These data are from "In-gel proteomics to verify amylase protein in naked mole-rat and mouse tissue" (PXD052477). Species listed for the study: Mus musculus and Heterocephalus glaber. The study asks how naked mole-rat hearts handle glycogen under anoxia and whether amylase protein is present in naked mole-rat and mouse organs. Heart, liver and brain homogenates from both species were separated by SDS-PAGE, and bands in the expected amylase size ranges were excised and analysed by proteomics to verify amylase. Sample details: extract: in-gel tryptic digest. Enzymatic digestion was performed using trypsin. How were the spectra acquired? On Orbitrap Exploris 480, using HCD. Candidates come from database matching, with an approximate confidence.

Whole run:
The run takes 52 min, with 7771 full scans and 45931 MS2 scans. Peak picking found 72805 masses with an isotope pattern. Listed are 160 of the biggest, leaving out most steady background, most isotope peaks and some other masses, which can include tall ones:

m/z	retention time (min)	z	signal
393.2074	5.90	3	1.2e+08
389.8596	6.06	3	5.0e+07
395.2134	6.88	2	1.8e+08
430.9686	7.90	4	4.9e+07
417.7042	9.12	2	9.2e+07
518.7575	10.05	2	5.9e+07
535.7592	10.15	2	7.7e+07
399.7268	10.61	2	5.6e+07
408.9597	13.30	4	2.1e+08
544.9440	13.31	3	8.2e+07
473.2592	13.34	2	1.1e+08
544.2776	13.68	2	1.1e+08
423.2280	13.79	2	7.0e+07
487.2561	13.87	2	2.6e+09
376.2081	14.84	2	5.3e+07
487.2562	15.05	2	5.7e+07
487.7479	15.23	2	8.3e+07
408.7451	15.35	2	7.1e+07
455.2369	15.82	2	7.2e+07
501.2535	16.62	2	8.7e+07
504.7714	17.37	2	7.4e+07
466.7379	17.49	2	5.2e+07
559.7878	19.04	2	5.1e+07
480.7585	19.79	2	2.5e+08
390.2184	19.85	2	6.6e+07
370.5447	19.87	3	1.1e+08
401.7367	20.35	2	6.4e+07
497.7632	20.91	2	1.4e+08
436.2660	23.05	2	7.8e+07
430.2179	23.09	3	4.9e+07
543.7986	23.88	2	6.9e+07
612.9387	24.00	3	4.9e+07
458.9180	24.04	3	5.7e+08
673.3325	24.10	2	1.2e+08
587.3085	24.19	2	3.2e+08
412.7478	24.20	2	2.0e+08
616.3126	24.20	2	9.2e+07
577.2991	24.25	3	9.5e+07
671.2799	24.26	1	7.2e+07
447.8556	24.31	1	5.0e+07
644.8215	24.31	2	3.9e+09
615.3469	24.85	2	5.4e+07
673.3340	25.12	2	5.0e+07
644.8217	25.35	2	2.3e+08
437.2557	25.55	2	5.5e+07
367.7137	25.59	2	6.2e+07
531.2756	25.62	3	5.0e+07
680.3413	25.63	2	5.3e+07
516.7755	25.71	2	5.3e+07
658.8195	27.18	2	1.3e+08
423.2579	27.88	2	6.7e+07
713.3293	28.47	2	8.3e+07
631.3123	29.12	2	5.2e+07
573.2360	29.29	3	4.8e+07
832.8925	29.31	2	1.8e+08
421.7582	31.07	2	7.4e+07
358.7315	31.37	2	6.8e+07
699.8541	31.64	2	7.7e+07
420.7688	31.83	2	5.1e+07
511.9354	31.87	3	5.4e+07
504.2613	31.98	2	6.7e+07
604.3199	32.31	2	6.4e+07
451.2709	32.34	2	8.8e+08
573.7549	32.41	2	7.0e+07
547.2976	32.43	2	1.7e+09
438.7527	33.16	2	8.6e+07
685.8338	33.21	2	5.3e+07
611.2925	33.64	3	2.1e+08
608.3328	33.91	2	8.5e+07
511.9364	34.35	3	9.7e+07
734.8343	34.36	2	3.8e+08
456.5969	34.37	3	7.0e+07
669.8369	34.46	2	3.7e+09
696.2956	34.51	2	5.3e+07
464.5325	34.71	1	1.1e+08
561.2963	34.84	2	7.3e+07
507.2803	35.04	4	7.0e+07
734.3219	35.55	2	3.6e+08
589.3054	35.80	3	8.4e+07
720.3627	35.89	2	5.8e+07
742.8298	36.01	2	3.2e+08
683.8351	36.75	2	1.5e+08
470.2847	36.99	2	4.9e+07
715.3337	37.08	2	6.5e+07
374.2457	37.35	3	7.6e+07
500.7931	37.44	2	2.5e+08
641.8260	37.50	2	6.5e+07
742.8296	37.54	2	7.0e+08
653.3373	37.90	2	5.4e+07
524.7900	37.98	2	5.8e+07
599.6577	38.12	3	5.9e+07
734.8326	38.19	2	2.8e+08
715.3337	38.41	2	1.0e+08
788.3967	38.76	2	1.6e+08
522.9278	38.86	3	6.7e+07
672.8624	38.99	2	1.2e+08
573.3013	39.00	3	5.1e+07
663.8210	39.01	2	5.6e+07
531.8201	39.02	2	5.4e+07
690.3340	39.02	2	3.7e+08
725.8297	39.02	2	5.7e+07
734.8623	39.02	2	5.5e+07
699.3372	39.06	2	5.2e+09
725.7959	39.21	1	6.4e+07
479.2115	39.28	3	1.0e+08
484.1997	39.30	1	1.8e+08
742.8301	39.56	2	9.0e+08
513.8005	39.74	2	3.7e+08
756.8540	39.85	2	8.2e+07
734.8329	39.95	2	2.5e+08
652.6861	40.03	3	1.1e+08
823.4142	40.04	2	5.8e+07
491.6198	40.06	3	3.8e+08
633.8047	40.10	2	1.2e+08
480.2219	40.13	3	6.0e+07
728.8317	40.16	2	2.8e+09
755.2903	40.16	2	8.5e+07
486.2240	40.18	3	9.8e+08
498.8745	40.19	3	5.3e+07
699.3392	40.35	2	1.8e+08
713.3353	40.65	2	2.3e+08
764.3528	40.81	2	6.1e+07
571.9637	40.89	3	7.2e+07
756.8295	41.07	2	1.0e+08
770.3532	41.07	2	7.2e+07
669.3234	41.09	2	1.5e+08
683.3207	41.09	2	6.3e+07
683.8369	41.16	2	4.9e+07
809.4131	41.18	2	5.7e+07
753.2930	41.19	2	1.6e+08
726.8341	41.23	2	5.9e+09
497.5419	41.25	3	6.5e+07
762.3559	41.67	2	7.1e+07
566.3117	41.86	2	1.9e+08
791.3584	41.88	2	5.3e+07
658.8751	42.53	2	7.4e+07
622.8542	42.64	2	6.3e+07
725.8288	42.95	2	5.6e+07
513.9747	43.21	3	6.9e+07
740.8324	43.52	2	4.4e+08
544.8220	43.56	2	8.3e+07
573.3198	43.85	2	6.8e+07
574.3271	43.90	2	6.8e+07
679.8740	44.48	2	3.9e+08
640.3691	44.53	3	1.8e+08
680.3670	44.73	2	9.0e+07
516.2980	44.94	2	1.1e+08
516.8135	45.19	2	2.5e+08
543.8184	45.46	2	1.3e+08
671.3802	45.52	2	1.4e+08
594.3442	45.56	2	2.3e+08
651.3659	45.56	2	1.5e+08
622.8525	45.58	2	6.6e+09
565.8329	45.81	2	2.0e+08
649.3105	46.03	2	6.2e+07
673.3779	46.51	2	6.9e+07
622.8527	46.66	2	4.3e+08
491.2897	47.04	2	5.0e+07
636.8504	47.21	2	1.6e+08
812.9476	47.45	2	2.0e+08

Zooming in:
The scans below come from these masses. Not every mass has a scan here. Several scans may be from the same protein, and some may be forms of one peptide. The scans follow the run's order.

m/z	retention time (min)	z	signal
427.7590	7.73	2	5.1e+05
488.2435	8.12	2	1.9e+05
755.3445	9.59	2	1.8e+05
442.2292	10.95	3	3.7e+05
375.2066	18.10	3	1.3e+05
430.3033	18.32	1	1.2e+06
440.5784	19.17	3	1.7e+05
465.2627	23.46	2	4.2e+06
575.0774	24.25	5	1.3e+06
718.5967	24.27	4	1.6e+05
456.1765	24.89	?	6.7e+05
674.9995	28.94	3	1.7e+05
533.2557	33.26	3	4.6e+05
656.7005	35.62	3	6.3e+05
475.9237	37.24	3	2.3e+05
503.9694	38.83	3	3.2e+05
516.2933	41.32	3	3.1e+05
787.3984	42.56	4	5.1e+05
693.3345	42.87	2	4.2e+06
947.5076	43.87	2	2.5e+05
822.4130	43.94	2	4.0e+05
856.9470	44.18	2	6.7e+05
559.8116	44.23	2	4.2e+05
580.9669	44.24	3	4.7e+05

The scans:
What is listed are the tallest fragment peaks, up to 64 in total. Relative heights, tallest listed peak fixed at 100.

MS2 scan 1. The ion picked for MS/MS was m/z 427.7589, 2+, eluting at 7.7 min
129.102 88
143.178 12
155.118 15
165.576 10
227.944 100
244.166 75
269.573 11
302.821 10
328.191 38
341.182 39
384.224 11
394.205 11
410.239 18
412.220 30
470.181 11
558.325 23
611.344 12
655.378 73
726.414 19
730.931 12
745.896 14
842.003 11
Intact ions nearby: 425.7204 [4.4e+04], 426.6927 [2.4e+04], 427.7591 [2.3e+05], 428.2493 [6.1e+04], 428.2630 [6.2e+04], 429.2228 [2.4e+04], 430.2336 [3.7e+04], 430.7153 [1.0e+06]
Peptide call: KAPATAAPK (0.99)
Source protein: Nascent polypeptide-associated complex subunit alpha, muscle-specific form (GW7_15744, G5BB65, Heterocephalus glaber)
Marked peaks:
129.102 y(1)-H2O
244.166 y(2)
328.191 y(7)^2+
341.182 int(APAT)
412.220 int(PATAA)
558.325 y(6)
611.344 b(7)
655.378 y(7)
726.414 y(8)

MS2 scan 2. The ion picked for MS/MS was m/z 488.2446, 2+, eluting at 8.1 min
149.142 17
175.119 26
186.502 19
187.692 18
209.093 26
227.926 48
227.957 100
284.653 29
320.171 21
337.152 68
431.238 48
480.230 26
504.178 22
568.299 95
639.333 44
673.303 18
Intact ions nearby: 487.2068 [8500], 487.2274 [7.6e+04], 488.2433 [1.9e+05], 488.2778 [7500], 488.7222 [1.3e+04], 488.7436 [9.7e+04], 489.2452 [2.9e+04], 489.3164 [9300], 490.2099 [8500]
Peptide call: [Gln->pyro-Glu]-QPQAHQQR (0.99)
Source protein: Laminin subunit alpha-2 (Lama2, A0AAX6P8U1, Heterocephalus glaber)
Marked peaks:
175.119 y(1)
209.093 b(2)
284.653 y(4)^2+
320.171 y(5)^2+
337.152 b(3)
431.238 y(3)
568.299 y(4)
639.333 y(5)
673.303 b(6)

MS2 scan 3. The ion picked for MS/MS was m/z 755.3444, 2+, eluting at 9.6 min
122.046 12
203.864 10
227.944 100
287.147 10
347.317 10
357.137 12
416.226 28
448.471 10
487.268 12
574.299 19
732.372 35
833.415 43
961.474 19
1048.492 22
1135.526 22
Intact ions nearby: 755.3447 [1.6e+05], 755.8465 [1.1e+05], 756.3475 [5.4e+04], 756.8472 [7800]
Peptide call: TGSESSQTGTSAPSGR (0.99)
Source protein: Eukaryotic translation initiation factor 4B (GW7_10820, G5BJ43, Heterocephalus glaber)
Marked peaks:
357.137 b(4)-H2O
416.226 y(4)
487.268 y(5)
574.299 y(6)
732.372 y(8)
833.415 y(9)
961.474 y(10)
1048.492 y(11)
1135.526 y(12)

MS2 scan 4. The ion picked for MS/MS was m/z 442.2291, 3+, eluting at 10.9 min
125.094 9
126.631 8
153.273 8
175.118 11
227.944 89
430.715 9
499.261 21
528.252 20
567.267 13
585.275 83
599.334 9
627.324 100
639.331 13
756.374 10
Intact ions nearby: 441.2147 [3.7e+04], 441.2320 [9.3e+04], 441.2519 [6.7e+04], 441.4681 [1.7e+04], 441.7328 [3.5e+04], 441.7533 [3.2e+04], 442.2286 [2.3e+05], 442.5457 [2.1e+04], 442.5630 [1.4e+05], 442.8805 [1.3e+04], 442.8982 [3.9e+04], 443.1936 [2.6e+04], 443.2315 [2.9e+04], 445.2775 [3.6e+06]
Peptide call: ERAAAAGLGSHER (0.90)
Source protein: Calpain-2 catalytic subunit (LOC101720177, A0AAX6Q8C9, Heterocephalus glaber)
Marked peaks:
175.118 y(1)
499.261 b(5)
528.252 y(4)
567.267 y(5)-H2O
585.275 y(5)
627.324 b(7)

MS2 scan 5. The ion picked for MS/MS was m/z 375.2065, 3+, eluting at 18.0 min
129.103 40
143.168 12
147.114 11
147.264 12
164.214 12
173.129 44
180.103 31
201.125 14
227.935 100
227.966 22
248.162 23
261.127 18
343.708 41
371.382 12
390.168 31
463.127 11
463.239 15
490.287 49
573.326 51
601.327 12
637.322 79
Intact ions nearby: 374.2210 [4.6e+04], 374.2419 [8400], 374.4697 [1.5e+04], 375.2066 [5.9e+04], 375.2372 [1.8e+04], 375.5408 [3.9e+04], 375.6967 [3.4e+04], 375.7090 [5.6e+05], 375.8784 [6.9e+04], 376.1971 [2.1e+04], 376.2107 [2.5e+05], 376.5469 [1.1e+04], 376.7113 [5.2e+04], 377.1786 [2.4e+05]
Peptide call: unassigned

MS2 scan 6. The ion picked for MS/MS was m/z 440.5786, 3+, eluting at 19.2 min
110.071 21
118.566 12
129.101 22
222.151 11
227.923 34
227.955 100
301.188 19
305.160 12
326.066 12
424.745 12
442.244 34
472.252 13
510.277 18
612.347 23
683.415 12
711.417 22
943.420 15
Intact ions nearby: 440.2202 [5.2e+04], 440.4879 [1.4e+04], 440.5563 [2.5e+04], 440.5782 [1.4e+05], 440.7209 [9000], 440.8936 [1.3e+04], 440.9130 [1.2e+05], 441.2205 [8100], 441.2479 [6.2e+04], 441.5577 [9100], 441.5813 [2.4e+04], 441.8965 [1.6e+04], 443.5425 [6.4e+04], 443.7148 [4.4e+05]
Peptide call: RGDIIGVHGNPGK (0.90)
Source protein: Lysine--tRNA ligase (Kars, G5B5Y6, Heterocephalus glaber)
Marked peaks:
110.071 Imm-H
129.101 y(1)-H2O
301.188 y(3)
305.160 y(6)^2+
424.745 b(8)^2+
442.244 b(4)
472.252 y(5)
510.277 b(10)^2+
612.347 b(6)
711.417 b(7)

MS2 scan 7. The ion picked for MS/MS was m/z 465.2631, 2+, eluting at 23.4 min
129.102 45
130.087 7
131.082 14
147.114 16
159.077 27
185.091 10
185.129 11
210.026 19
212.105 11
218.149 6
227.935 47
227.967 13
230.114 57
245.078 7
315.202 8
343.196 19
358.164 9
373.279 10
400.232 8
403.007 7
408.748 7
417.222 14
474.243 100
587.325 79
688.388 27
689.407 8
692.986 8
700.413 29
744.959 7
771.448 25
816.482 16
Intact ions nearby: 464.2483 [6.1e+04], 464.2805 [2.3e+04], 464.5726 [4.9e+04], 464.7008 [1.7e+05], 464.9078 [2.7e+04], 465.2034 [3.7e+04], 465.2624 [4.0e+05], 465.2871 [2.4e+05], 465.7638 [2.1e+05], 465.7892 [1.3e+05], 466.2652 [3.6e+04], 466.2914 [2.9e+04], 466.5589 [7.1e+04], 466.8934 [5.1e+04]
Peptide call: SAALLGGGQR (0.99)
Source protein: Propionyl-CoA carboxylase beta chain, mitochondrial (Pccb, A0AAX6S0U5, Heterocephalus glaber)
Marked peaks:
131.082 a(2)
159.077 b(2)
185.129 int(AL)
212.105 b(3)-H2O
230.114 b(3)
315.202 a(4)
343.196 b(4)
417.222 y(4)
474.243 y(5)
587.325 y(6)
700.413 y(7)
771.448 y(8)

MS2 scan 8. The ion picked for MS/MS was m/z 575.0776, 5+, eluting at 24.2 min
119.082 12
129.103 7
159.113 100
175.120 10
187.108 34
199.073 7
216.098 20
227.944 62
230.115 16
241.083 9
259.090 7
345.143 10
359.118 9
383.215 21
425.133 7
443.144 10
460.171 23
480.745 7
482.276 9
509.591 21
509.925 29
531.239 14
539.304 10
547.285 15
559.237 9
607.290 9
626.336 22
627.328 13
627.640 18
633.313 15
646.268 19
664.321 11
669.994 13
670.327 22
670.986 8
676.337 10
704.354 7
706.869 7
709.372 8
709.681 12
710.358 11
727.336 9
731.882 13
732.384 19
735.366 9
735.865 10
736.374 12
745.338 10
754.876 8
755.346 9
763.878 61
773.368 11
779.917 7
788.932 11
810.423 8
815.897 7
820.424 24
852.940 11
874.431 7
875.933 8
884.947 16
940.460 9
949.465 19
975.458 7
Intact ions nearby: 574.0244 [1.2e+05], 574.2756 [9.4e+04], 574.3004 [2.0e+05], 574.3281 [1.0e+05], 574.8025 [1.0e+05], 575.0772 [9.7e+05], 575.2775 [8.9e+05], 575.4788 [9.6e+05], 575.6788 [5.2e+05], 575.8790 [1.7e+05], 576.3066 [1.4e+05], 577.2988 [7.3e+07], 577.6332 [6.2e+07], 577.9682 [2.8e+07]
Peptide call: SVTNEDVTQEELGGAKTHTTM[Oxidation]SGVAHR (0.99)
Source protein: Propionyl-CoA carboxylase beta chain, mitochondrial (Pccb, A0AAX6S0U5, Heterocephalus glaber)
Marked peaks:
159.113 a(2)
175.120 y(1)
187.108 b(2)
216.098 int(TN)
230.115 int(TQ)
241.083 int(EE-H2O)
259.090 int(EE)
345.143 int(TNE)
359.118 int(NED)
383.215 y(3)
460.171 int(TNED)
482.276 y(4)
509.591 y(15)^3+
509.925 y(15)^3+ isotope
531.239 b(5)
539.304 y(5)
547.285 y(16)^3+
607.290 y(11)^2+
626.336 y(6)
633.313 y(18)^3+
646.268 b(6)
706.869 y(13)^2+
709.372 y(7)-CH4SO
709.681 y(20)^3+
727.336 b(7)-H2O
731.882 y(15)-CH4SO^2+
732.384 y(15)-CH4SO^2+ isotope
735.366 y(14)^2+
735.865 y(14)^2+ isotope
736.374 y(14)^2+ 2nd isotope
745.338 b(7)
754.876 y(15)-H2O^2+
763.878 y(15)^2+
773.368 y(7)
810.423 y(8)-CH4SO
820.424 y(16)^2+
852.940 y(17)-CH4SO^2+
874.431 y(8)
875.933 y(17)-H2O^2+
884.947 y(17)^2+
940.460 y(18)-H2O^2+
949.465 y(18)^2+
975.458 y(9)

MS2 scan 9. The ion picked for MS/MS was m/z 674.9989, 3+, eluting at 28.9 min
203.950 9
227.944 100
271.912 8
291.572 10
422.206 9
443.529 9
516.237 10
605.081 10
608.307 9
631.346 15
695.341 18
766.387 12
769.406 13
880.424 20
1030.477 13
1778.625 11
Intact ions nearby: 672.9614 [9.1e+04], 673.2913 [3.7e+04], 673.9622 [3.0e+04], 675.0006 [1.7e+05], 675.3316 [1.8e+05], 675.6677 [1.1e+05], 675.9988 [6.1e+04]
Peptide call: GDKTNQGISELNASSVGM[Oxidation]AK (0.90)
Source protein: Phosphorylase b kinase regulatory subunit alpha, skeletal muscle isoform (Phka1, P18826, Mus musculus)
Marked peaks:
422.206 y(4)
516.237 b(5)
608.307 y(6)
695.341 y(7)
766.387 y(8)
880.424 y(9)
1030.477 b(10)

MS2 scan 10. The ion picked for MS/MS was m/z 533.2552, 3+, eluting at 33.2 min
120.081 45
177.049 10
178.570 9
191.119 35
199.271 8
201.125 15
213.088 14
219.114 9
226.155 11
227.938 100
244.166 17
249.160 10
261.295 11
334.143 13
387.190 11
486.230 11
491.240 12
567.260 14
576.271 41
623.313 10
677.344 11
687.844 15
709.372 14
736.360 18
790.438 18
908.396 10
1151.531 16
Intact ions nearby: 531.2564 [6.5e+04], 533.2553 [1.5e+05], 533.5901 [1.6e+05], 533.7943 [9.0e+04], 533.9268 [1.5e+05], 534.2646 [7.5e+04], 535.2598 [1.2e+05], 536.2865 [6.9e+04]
Peptide call: AFDLPDTEAQEHPK (0.90)
Source protein: Chloride channel CLIC-like protein 1 (CLCC1, A0A0P6JFS6, Heterocephalus glaber)
Marked peaks:
120.081 Imm-F
191.119 y(3)^2+
213.088 int(PD)
219.114 b(2)
226.155 y(2)-H2O
244.166 y(2)
334.143 b(3)
567.260 y(10)-H2O^2+
576.271 y(10)^2+
709.372 y(6)
1151.531 y(10)

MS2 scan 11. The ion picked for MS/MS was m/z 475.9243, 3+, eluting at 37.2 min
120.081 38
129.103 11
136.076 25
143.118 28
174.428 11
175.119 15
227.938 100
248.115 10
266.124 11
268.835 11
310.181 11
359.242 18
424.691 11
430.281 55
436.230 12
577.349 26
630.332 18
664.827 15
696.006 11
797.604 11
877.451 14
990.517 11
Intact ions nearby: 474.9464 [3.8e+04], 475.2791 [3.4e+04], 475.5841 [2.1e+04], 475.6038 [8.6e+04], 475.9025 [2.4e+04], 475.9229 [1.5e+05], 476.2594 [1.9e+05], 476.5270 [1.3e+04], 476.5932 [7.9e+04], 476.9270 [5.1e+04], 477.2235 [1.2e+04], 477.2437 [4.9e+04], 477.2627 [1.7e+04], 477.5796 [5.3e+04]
Peptide call: AVQHLGQDFAALR (0.99)
Source protein: Calpain-2 catalytic subunit (LOC101720177, A0AAX6Q8C9, Heterocephalus glaber)
Marked peaks:
120.081 Imm-F
143.118 a(2)
175.119 y(1)
266.124 int(QH)
359.242 y(3)
430.281 y(4)
436.230 b(4)
577.349 y(5)
877.451 y(8)
990.517 y(9)

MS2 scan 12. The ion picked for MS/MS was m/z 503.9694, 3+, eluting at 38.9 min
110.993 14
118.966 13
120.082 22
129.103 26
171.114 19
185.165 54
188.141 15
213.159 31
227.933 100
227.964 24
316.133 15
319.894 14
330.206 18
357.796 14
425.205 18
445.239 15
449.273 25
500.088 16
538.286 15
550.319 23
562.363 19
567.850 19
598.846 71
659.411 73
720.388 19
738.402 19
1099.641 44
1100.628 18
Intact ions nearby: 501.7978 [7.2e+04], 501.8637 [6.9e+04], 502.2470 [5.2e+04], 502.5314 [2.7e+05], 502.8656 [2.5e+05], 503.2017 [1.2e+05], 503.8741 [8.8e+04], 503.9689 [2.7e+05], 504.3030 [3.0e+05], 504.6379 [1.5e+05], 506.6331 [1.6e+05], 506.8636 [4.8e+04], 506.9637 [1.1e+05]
Peptide call: VLTPPTEIPLSSKK (0.99)
Source protein: Nascent polypeptide-associated complex subunit alpha, muscle-specific form (GW7_15744, G5BB65, Heterocephalus glaber)
Marked peaks:
129.103 y(1)-H2O
185.165 a(2)
213.159 b(2)
330.206 y(6)^2+
425.205 int(PPTE)
449.273 y(4)
538.286 int(PPTEI)
550.319 y(10)^2+
562.363 y(5)
598.846 y(11)^2+
659.411 y(6)
720.388 b(7)-H2O
738.402 b(7)
1099.641 y(10)

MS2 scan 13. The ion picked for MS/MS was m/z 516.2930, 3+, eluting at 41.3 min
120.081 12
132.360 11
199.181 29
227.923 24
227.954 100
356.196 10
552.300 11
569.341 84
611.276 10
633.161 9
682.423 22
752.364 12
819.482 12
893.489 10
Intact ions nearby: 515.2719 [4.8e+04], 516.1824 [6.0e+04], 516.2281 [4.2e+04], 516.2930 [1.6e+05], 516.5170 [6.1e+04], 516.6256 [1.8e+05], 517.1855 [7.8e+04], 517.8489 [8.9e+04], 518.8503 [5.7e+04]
Peptide call: LLDAVDTHIPVPTR (0.60)
Source protein: Elongation factor Tu (TUFM, A0A0P6J1F3, Heterocephalus glaber), if the peptide is right
Marked peaks:
199.181 a(2)
356.196 y(3)-NH3
569.341 y(5)
682.423 y(6)
819.482 y(7)

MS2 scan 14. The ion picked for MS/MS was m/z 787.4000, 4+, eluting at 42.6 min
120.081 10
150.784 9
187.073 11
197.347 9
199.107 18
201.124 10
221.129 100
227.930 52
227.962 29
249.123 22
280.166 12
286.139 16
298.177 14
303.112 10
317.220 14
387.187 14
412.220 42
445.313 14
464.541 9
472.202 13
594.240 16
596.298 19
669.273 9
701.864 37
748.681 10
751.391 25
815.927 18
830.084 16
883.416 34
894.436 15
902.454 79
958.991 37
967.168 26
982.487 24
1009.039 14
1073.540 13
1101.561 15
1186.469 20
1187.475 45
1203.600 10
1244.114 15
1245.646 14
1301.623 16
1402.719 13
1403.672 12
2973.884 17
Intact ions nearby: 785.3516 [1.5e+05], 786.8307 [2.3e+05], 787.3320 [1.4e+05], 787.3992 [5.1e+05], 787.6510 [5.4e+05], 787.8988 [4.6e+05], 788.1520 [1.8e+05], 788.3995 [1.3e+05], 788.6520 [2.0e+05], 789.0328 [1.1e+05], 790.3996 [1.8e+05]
Peptide call: TFPTVNPSTGEVIC[Propionamide]QVAEGNKEDVDKAVK (0.40)
Source protein: Aldehyde dehydrogenase, mitochondrial (Aldh2, P47738, Mus musculus), if the peptide is right
Marked peaks:
120.081 Imm-F
221.129 a(2)
249.123 b(2)
280.166 int(PTV-H2O)
286.139 int(PST)
298.177 int(PTV)
317.220 y(3)
387.187 int(TGEV)
412.220 int(PTVN)
445.313 y(4)
472.202 int(PSTGE)
701.864 y(13)^2+
751.391 y(14)^2+
902.454 y(16)^2+
958.991 y(17)^2+
1101.561 y(20)^2+
1244.114 y(23)^2+
1402.719 y(13)

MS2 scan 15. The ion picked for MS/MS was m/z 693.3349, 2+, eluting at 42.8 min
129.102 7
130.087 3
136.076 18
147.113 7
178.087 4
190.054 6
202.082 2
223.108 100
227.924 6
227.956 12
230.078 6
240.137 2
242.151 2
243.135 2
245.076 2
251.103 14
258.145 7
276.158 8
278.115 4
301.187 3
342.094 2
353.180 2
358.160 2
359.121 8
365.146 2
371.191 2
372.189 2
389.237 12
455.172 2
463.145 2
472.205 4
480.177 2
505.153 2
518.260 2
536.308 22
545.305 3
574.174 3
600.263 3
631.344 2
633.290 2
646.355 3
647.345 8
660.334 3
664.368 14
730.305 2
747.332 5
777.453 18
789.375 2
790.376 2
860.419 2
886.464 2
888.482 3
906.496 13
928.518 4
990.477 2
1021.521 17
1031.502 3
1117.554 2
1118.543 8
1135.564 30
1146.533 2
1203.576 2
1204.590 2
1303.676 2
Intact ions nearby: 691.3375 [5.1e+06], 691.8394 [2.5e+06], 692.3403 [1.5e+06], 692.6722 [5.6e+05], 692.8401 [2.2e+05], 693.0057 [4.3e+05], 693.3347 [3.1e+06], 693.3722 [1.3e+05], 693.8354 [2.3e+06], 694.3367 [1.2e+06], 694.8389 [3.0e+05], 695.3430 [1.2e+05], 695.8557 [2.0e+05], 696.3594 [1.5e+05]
Peptide call: SYNDELQFLEK (0.99)
Source protein: RNA-splicing ligase RtcB homolog (Rtcb, G5BPE1, Heterocephalus glaber)
Marked peaks:
129.102 y(1)-H2O
130.087 y(1)-NH3
136.076 Imm-Y
147.113 y(1)
202.082 int(ND-CO)
223.108 a(2)
230.078 int(ND)
242.151 int(LQ)
243.135 int(EL)
245.076 int(DE)
251.103 b(2)
258.145 y(2)-H2O
276.158 y(2)
278.115 int(YN)
353.180 int(ELQ-H2O)
358.160 int(DEL)
359.121 int(NDE)
365.146 b(3)
371.191 int(ELQ)
389.237 y(3)
463.145 b(4)-NH3
472.205 int(NDEL)
480.177 b(4)
518.260 int(ELQF)
536.308 y(4)
646.355 y(5)-H2O
647.345 y(5)-NH3
664.368 y(5)
777.453 y(6)
888.482 y(7)-H2O
906.496 y(7)
1021.521 y(8)
1117.554 y(9)-H2O
1118.543 y(9)-NH3
1135.564 y(9)

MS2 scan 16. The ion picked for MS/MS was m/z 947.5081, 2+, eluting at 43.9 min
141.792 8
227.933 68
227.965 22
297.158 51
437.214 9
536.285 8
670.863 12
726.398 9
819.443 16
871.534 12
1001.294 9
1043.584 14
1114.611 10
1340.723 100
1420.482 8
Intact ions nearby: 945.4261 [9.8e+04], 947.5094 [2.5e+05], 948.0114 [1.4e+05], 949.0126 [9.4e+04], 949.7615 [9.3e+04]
Peptide call: ASVPAQPEAGDASLALGALR (0.60)
Source protein: Versican core protein (Vcan, A0AAX6SQT9, Heterocephalus glaber), if the peptide is right
Marked peaks:
297.158 int(PAQ)
536.285 b(6)-H2O
670.863 y(14)^2+
871.534 y(9)
1043.584 y(11)
1114.611 y(12)
1340.723 y(14)

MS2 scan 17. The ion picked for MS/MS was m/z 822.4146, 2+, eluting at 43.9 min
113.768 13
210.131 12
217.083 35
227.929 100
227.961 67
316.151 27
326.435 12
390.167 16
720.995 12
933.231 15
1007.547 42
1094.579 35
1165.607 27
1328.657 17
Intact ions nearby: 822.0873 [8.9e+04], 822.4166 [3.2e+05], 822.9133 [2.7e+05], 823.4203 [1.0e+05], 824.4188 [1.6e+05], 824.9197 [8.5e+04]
Peptide call: TDVYASPDSTSLFLK (0.90)
Source protein: Nascent polypeptide-associated complex subunit alpha, muscle-specific form (GW7_15744, G5BB65, Heterocephalus glaber)
Marked peaks:
217.083 b(2)
316.151 b(3)
1007.547 y(9)
1094.579 y(10)
1165.607 y(11)
1328.657 y(12)

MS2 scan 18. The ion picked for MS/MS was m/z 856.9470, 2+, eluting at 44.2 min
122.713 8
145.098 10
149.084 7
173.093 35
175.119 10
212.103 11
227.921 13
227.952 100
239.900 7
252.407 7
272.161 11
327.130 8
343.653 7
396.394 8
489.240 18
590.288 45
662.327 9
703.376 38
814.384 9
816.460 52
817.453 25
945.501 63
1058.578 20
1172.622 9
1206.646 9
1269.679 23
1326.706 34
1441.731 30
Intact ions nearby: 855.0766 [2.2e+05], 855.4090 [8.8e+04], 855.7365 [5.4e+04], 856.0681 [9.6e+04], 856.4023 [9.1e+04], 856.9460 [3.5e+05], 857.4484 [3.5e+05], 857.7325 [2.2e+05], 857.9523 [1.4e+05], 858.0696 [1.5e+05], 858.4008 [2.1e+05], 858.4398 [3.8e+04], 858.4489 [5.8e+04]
Peptide call: TAVDGPNLELLTGQER (0.99)
Source protein: peptidylprolyl isomerase (Fkbp8, A0AAX6QSS1, Heterocephalus glaber)
Marked peaks:
145.098 a(2)
173.093 b(2)
175.119 y(1)
212.103 int(PN)
272.161 b(3)
489.240 y(4)
590.288 y(5)
703.376 y(6)
816.460 y(7)
945.501 y(8)
1058.578 y(9)
1172.622 y(10)
1206.646 b(12)-H2O
1269.679 y(11)
1326.706 y(12)
1441.731 y(13)

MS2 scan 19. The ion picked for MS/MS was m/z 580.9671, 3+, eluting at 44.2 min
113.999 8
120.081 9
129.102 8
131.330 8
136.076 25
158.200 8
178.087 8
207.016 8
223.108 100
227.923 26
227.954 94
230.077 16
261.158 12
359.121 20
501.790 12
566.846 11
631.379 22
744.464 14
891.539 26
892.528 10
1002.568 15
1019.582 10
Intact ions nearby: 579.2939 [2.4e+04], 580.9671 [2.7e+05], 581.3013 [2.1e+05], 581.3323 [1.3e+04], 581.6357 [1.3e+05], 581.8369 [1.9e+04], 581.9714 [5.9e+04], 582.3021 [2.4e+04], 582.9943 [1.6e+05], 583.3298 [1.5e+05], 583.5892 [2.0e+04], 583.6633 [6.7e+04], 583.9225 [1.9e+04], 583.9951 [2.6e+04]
Against scan 15, the neutral mass is about 355.22 Da heavier. Moved by the same mass: scan 15's y(2) to 631.379 (y(5) here), y(3) to 744.464 (y(6) here), y(4) to 891.539 (y(7) here), y(5) to 1019.582 (y(8) here).
Peptide call: SYNDELQFLEKINK (0.90)
Source protein: RNA-splicing ligase RtcB homolog (Rtcb, G5BPE1, Heterocephalus glaber)
Marked peaks:
120.081 Imm-F
129.102 y(1)-H2O
136.076 Imm-Y
223.108 a(2)
230.077 int(ND)
261.158 y(2)
359.121 int(NDE)
501.790 y(8)-NH3^2+
566.846 y(9)^2+
631.379 y(5)
744.464 y(6)
891.539 y(7)
1002.568 y(8)-NH3
1019.582 y(8)

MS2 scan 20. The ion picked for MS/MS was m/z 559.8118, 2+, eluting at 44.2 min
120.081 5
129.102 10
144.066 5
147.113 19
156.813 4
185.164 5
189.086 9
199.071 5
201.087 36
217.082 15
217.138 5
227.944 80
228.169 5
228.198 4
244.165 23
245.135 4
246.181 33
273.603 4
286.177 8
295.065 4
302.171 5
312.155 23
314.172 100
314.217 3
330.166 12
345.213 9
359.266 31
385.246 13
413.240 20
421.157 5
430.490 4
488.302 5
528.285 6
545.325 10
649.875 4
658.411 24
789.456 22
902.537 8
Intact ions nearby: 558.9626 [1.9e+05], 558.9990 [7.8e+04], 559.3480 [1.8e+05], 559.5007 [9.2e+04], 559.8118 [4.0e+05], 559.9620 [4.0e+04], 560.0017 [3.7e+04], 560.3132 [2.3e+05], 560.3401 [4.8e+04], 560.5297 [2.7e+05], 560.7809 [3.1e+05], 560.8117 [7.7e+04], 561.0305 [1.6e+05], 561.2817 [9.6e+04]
Peptide call: not identified

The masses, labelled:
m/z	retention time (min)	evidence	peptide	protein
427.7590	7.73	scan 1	KAPATAAPK	Nascent polypeptide-associated complex subunit alpha, muscle-specific form (G5BB65)
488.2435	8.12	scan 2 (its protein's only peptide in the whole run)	[Gln->pyro-Glu]-QPQAHQQR	Lama2 (rests on one peptide)
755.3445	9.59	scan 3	TGSESSQTGTSAPSGR	Eukaryotic translation initiation factor 4B (G5BJ43)
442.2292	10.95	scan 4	ERAAAAGLGSHER	Calpain-2 catalytic subunit (A0AAX6Q8C9)
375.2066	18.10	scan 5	unknown	-
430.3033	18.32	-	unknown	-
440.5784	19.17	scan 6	RGDIIGVHGNPGK	Kars
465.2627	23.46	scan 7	SAALLGGGQR	Pccb
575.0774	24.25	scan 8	SVTNEDVTQEELGGAKTHTTM[Oxidation]SGVAHR	Pccb
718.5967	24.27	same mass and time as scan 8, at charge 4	SVTNEDVTQEELGGAKTHTTM[Oxidation]SGVAHR	Pccb
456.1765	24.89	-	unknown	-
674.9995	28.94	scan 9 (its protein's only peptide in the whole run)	GDKTNQGISELNASSVGM[Oxidation]AK	Phka1 (rests on one peptide)
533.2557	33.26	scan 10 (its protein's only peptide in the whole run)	AFDLPDTEAQEHPK	CLCC1 (rests on one peptide)
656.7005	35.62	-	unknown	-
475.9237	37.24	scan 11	AVQHLGQDFAALR	Calpain-2 catalytic subunit (A0AAX6Q8C9)
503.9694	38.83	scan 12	VLTPPTEIPLSSKK	Nascent polypeptide-associated complex subunit alpha, muscle-specific form (G5BB65)
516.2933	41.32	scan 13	LLDAVDTHIPVPTR (uncertain)	TUFM, if the peptide is right
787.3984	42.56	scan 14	TFPTVNPSTGEVIC[Propionamide]QVAEGNKEDVDKAVK (only a guess)	Aldh2, if the peptide is right
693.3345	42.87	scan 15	SYNDELQFLEK	Rtcb
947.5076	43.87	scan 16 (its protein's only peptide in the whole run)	ASVPAQPEAGDASLALGALR (uncertain)	Vcan, if the peptide is right (rests on one peptide)
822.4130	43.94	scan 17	TDVYASPDSTSLFLK	Nascent polypeptide-associated complex subunit alpha, muscle-specific form (G5BB65)
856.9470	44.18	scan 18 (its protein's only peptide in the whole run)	TAVDGPNLELLTGQER	Fkbp8 (rests on one peptide)
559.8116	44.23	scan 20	unknown	-
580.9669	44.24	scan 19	SYNDELQFLEKINK	Rtcb

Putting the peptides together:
- Scans 1, 12 and 17: 3 peptides of Nascent polypeptide-associated complex subunit alpha, muscle-specific form (GW7_15744, G5BB65, Heterocephalus glaber). These scans cover residues 575-589, 983-996 and 1049-1057 of its 2016 residues.
- Scans 4 and 11: 2 peptides of Calpain-2 catalytic subunit (LOC101720177, A0AAX6Q8C9, Heterocephalus glaber). These scans cover residues 11-36 of its 700 residues.
- Scans 7 and 8: 2 peptides of Propionyl-CoA carboxylase beta chain, mitochondrial (Pccb, A0AAX6S0U5, Heterocephalus glaber). These scans cover residues 44-53 and 233-259 of its 574 residues.
- Scans 15 and 19: 2 peptides of RNA-splicing ligase RtcB homolog (Rtcb, G5BPE1, Heterocephalus glaber). These scans cover residues 4-17 of its 505 residues.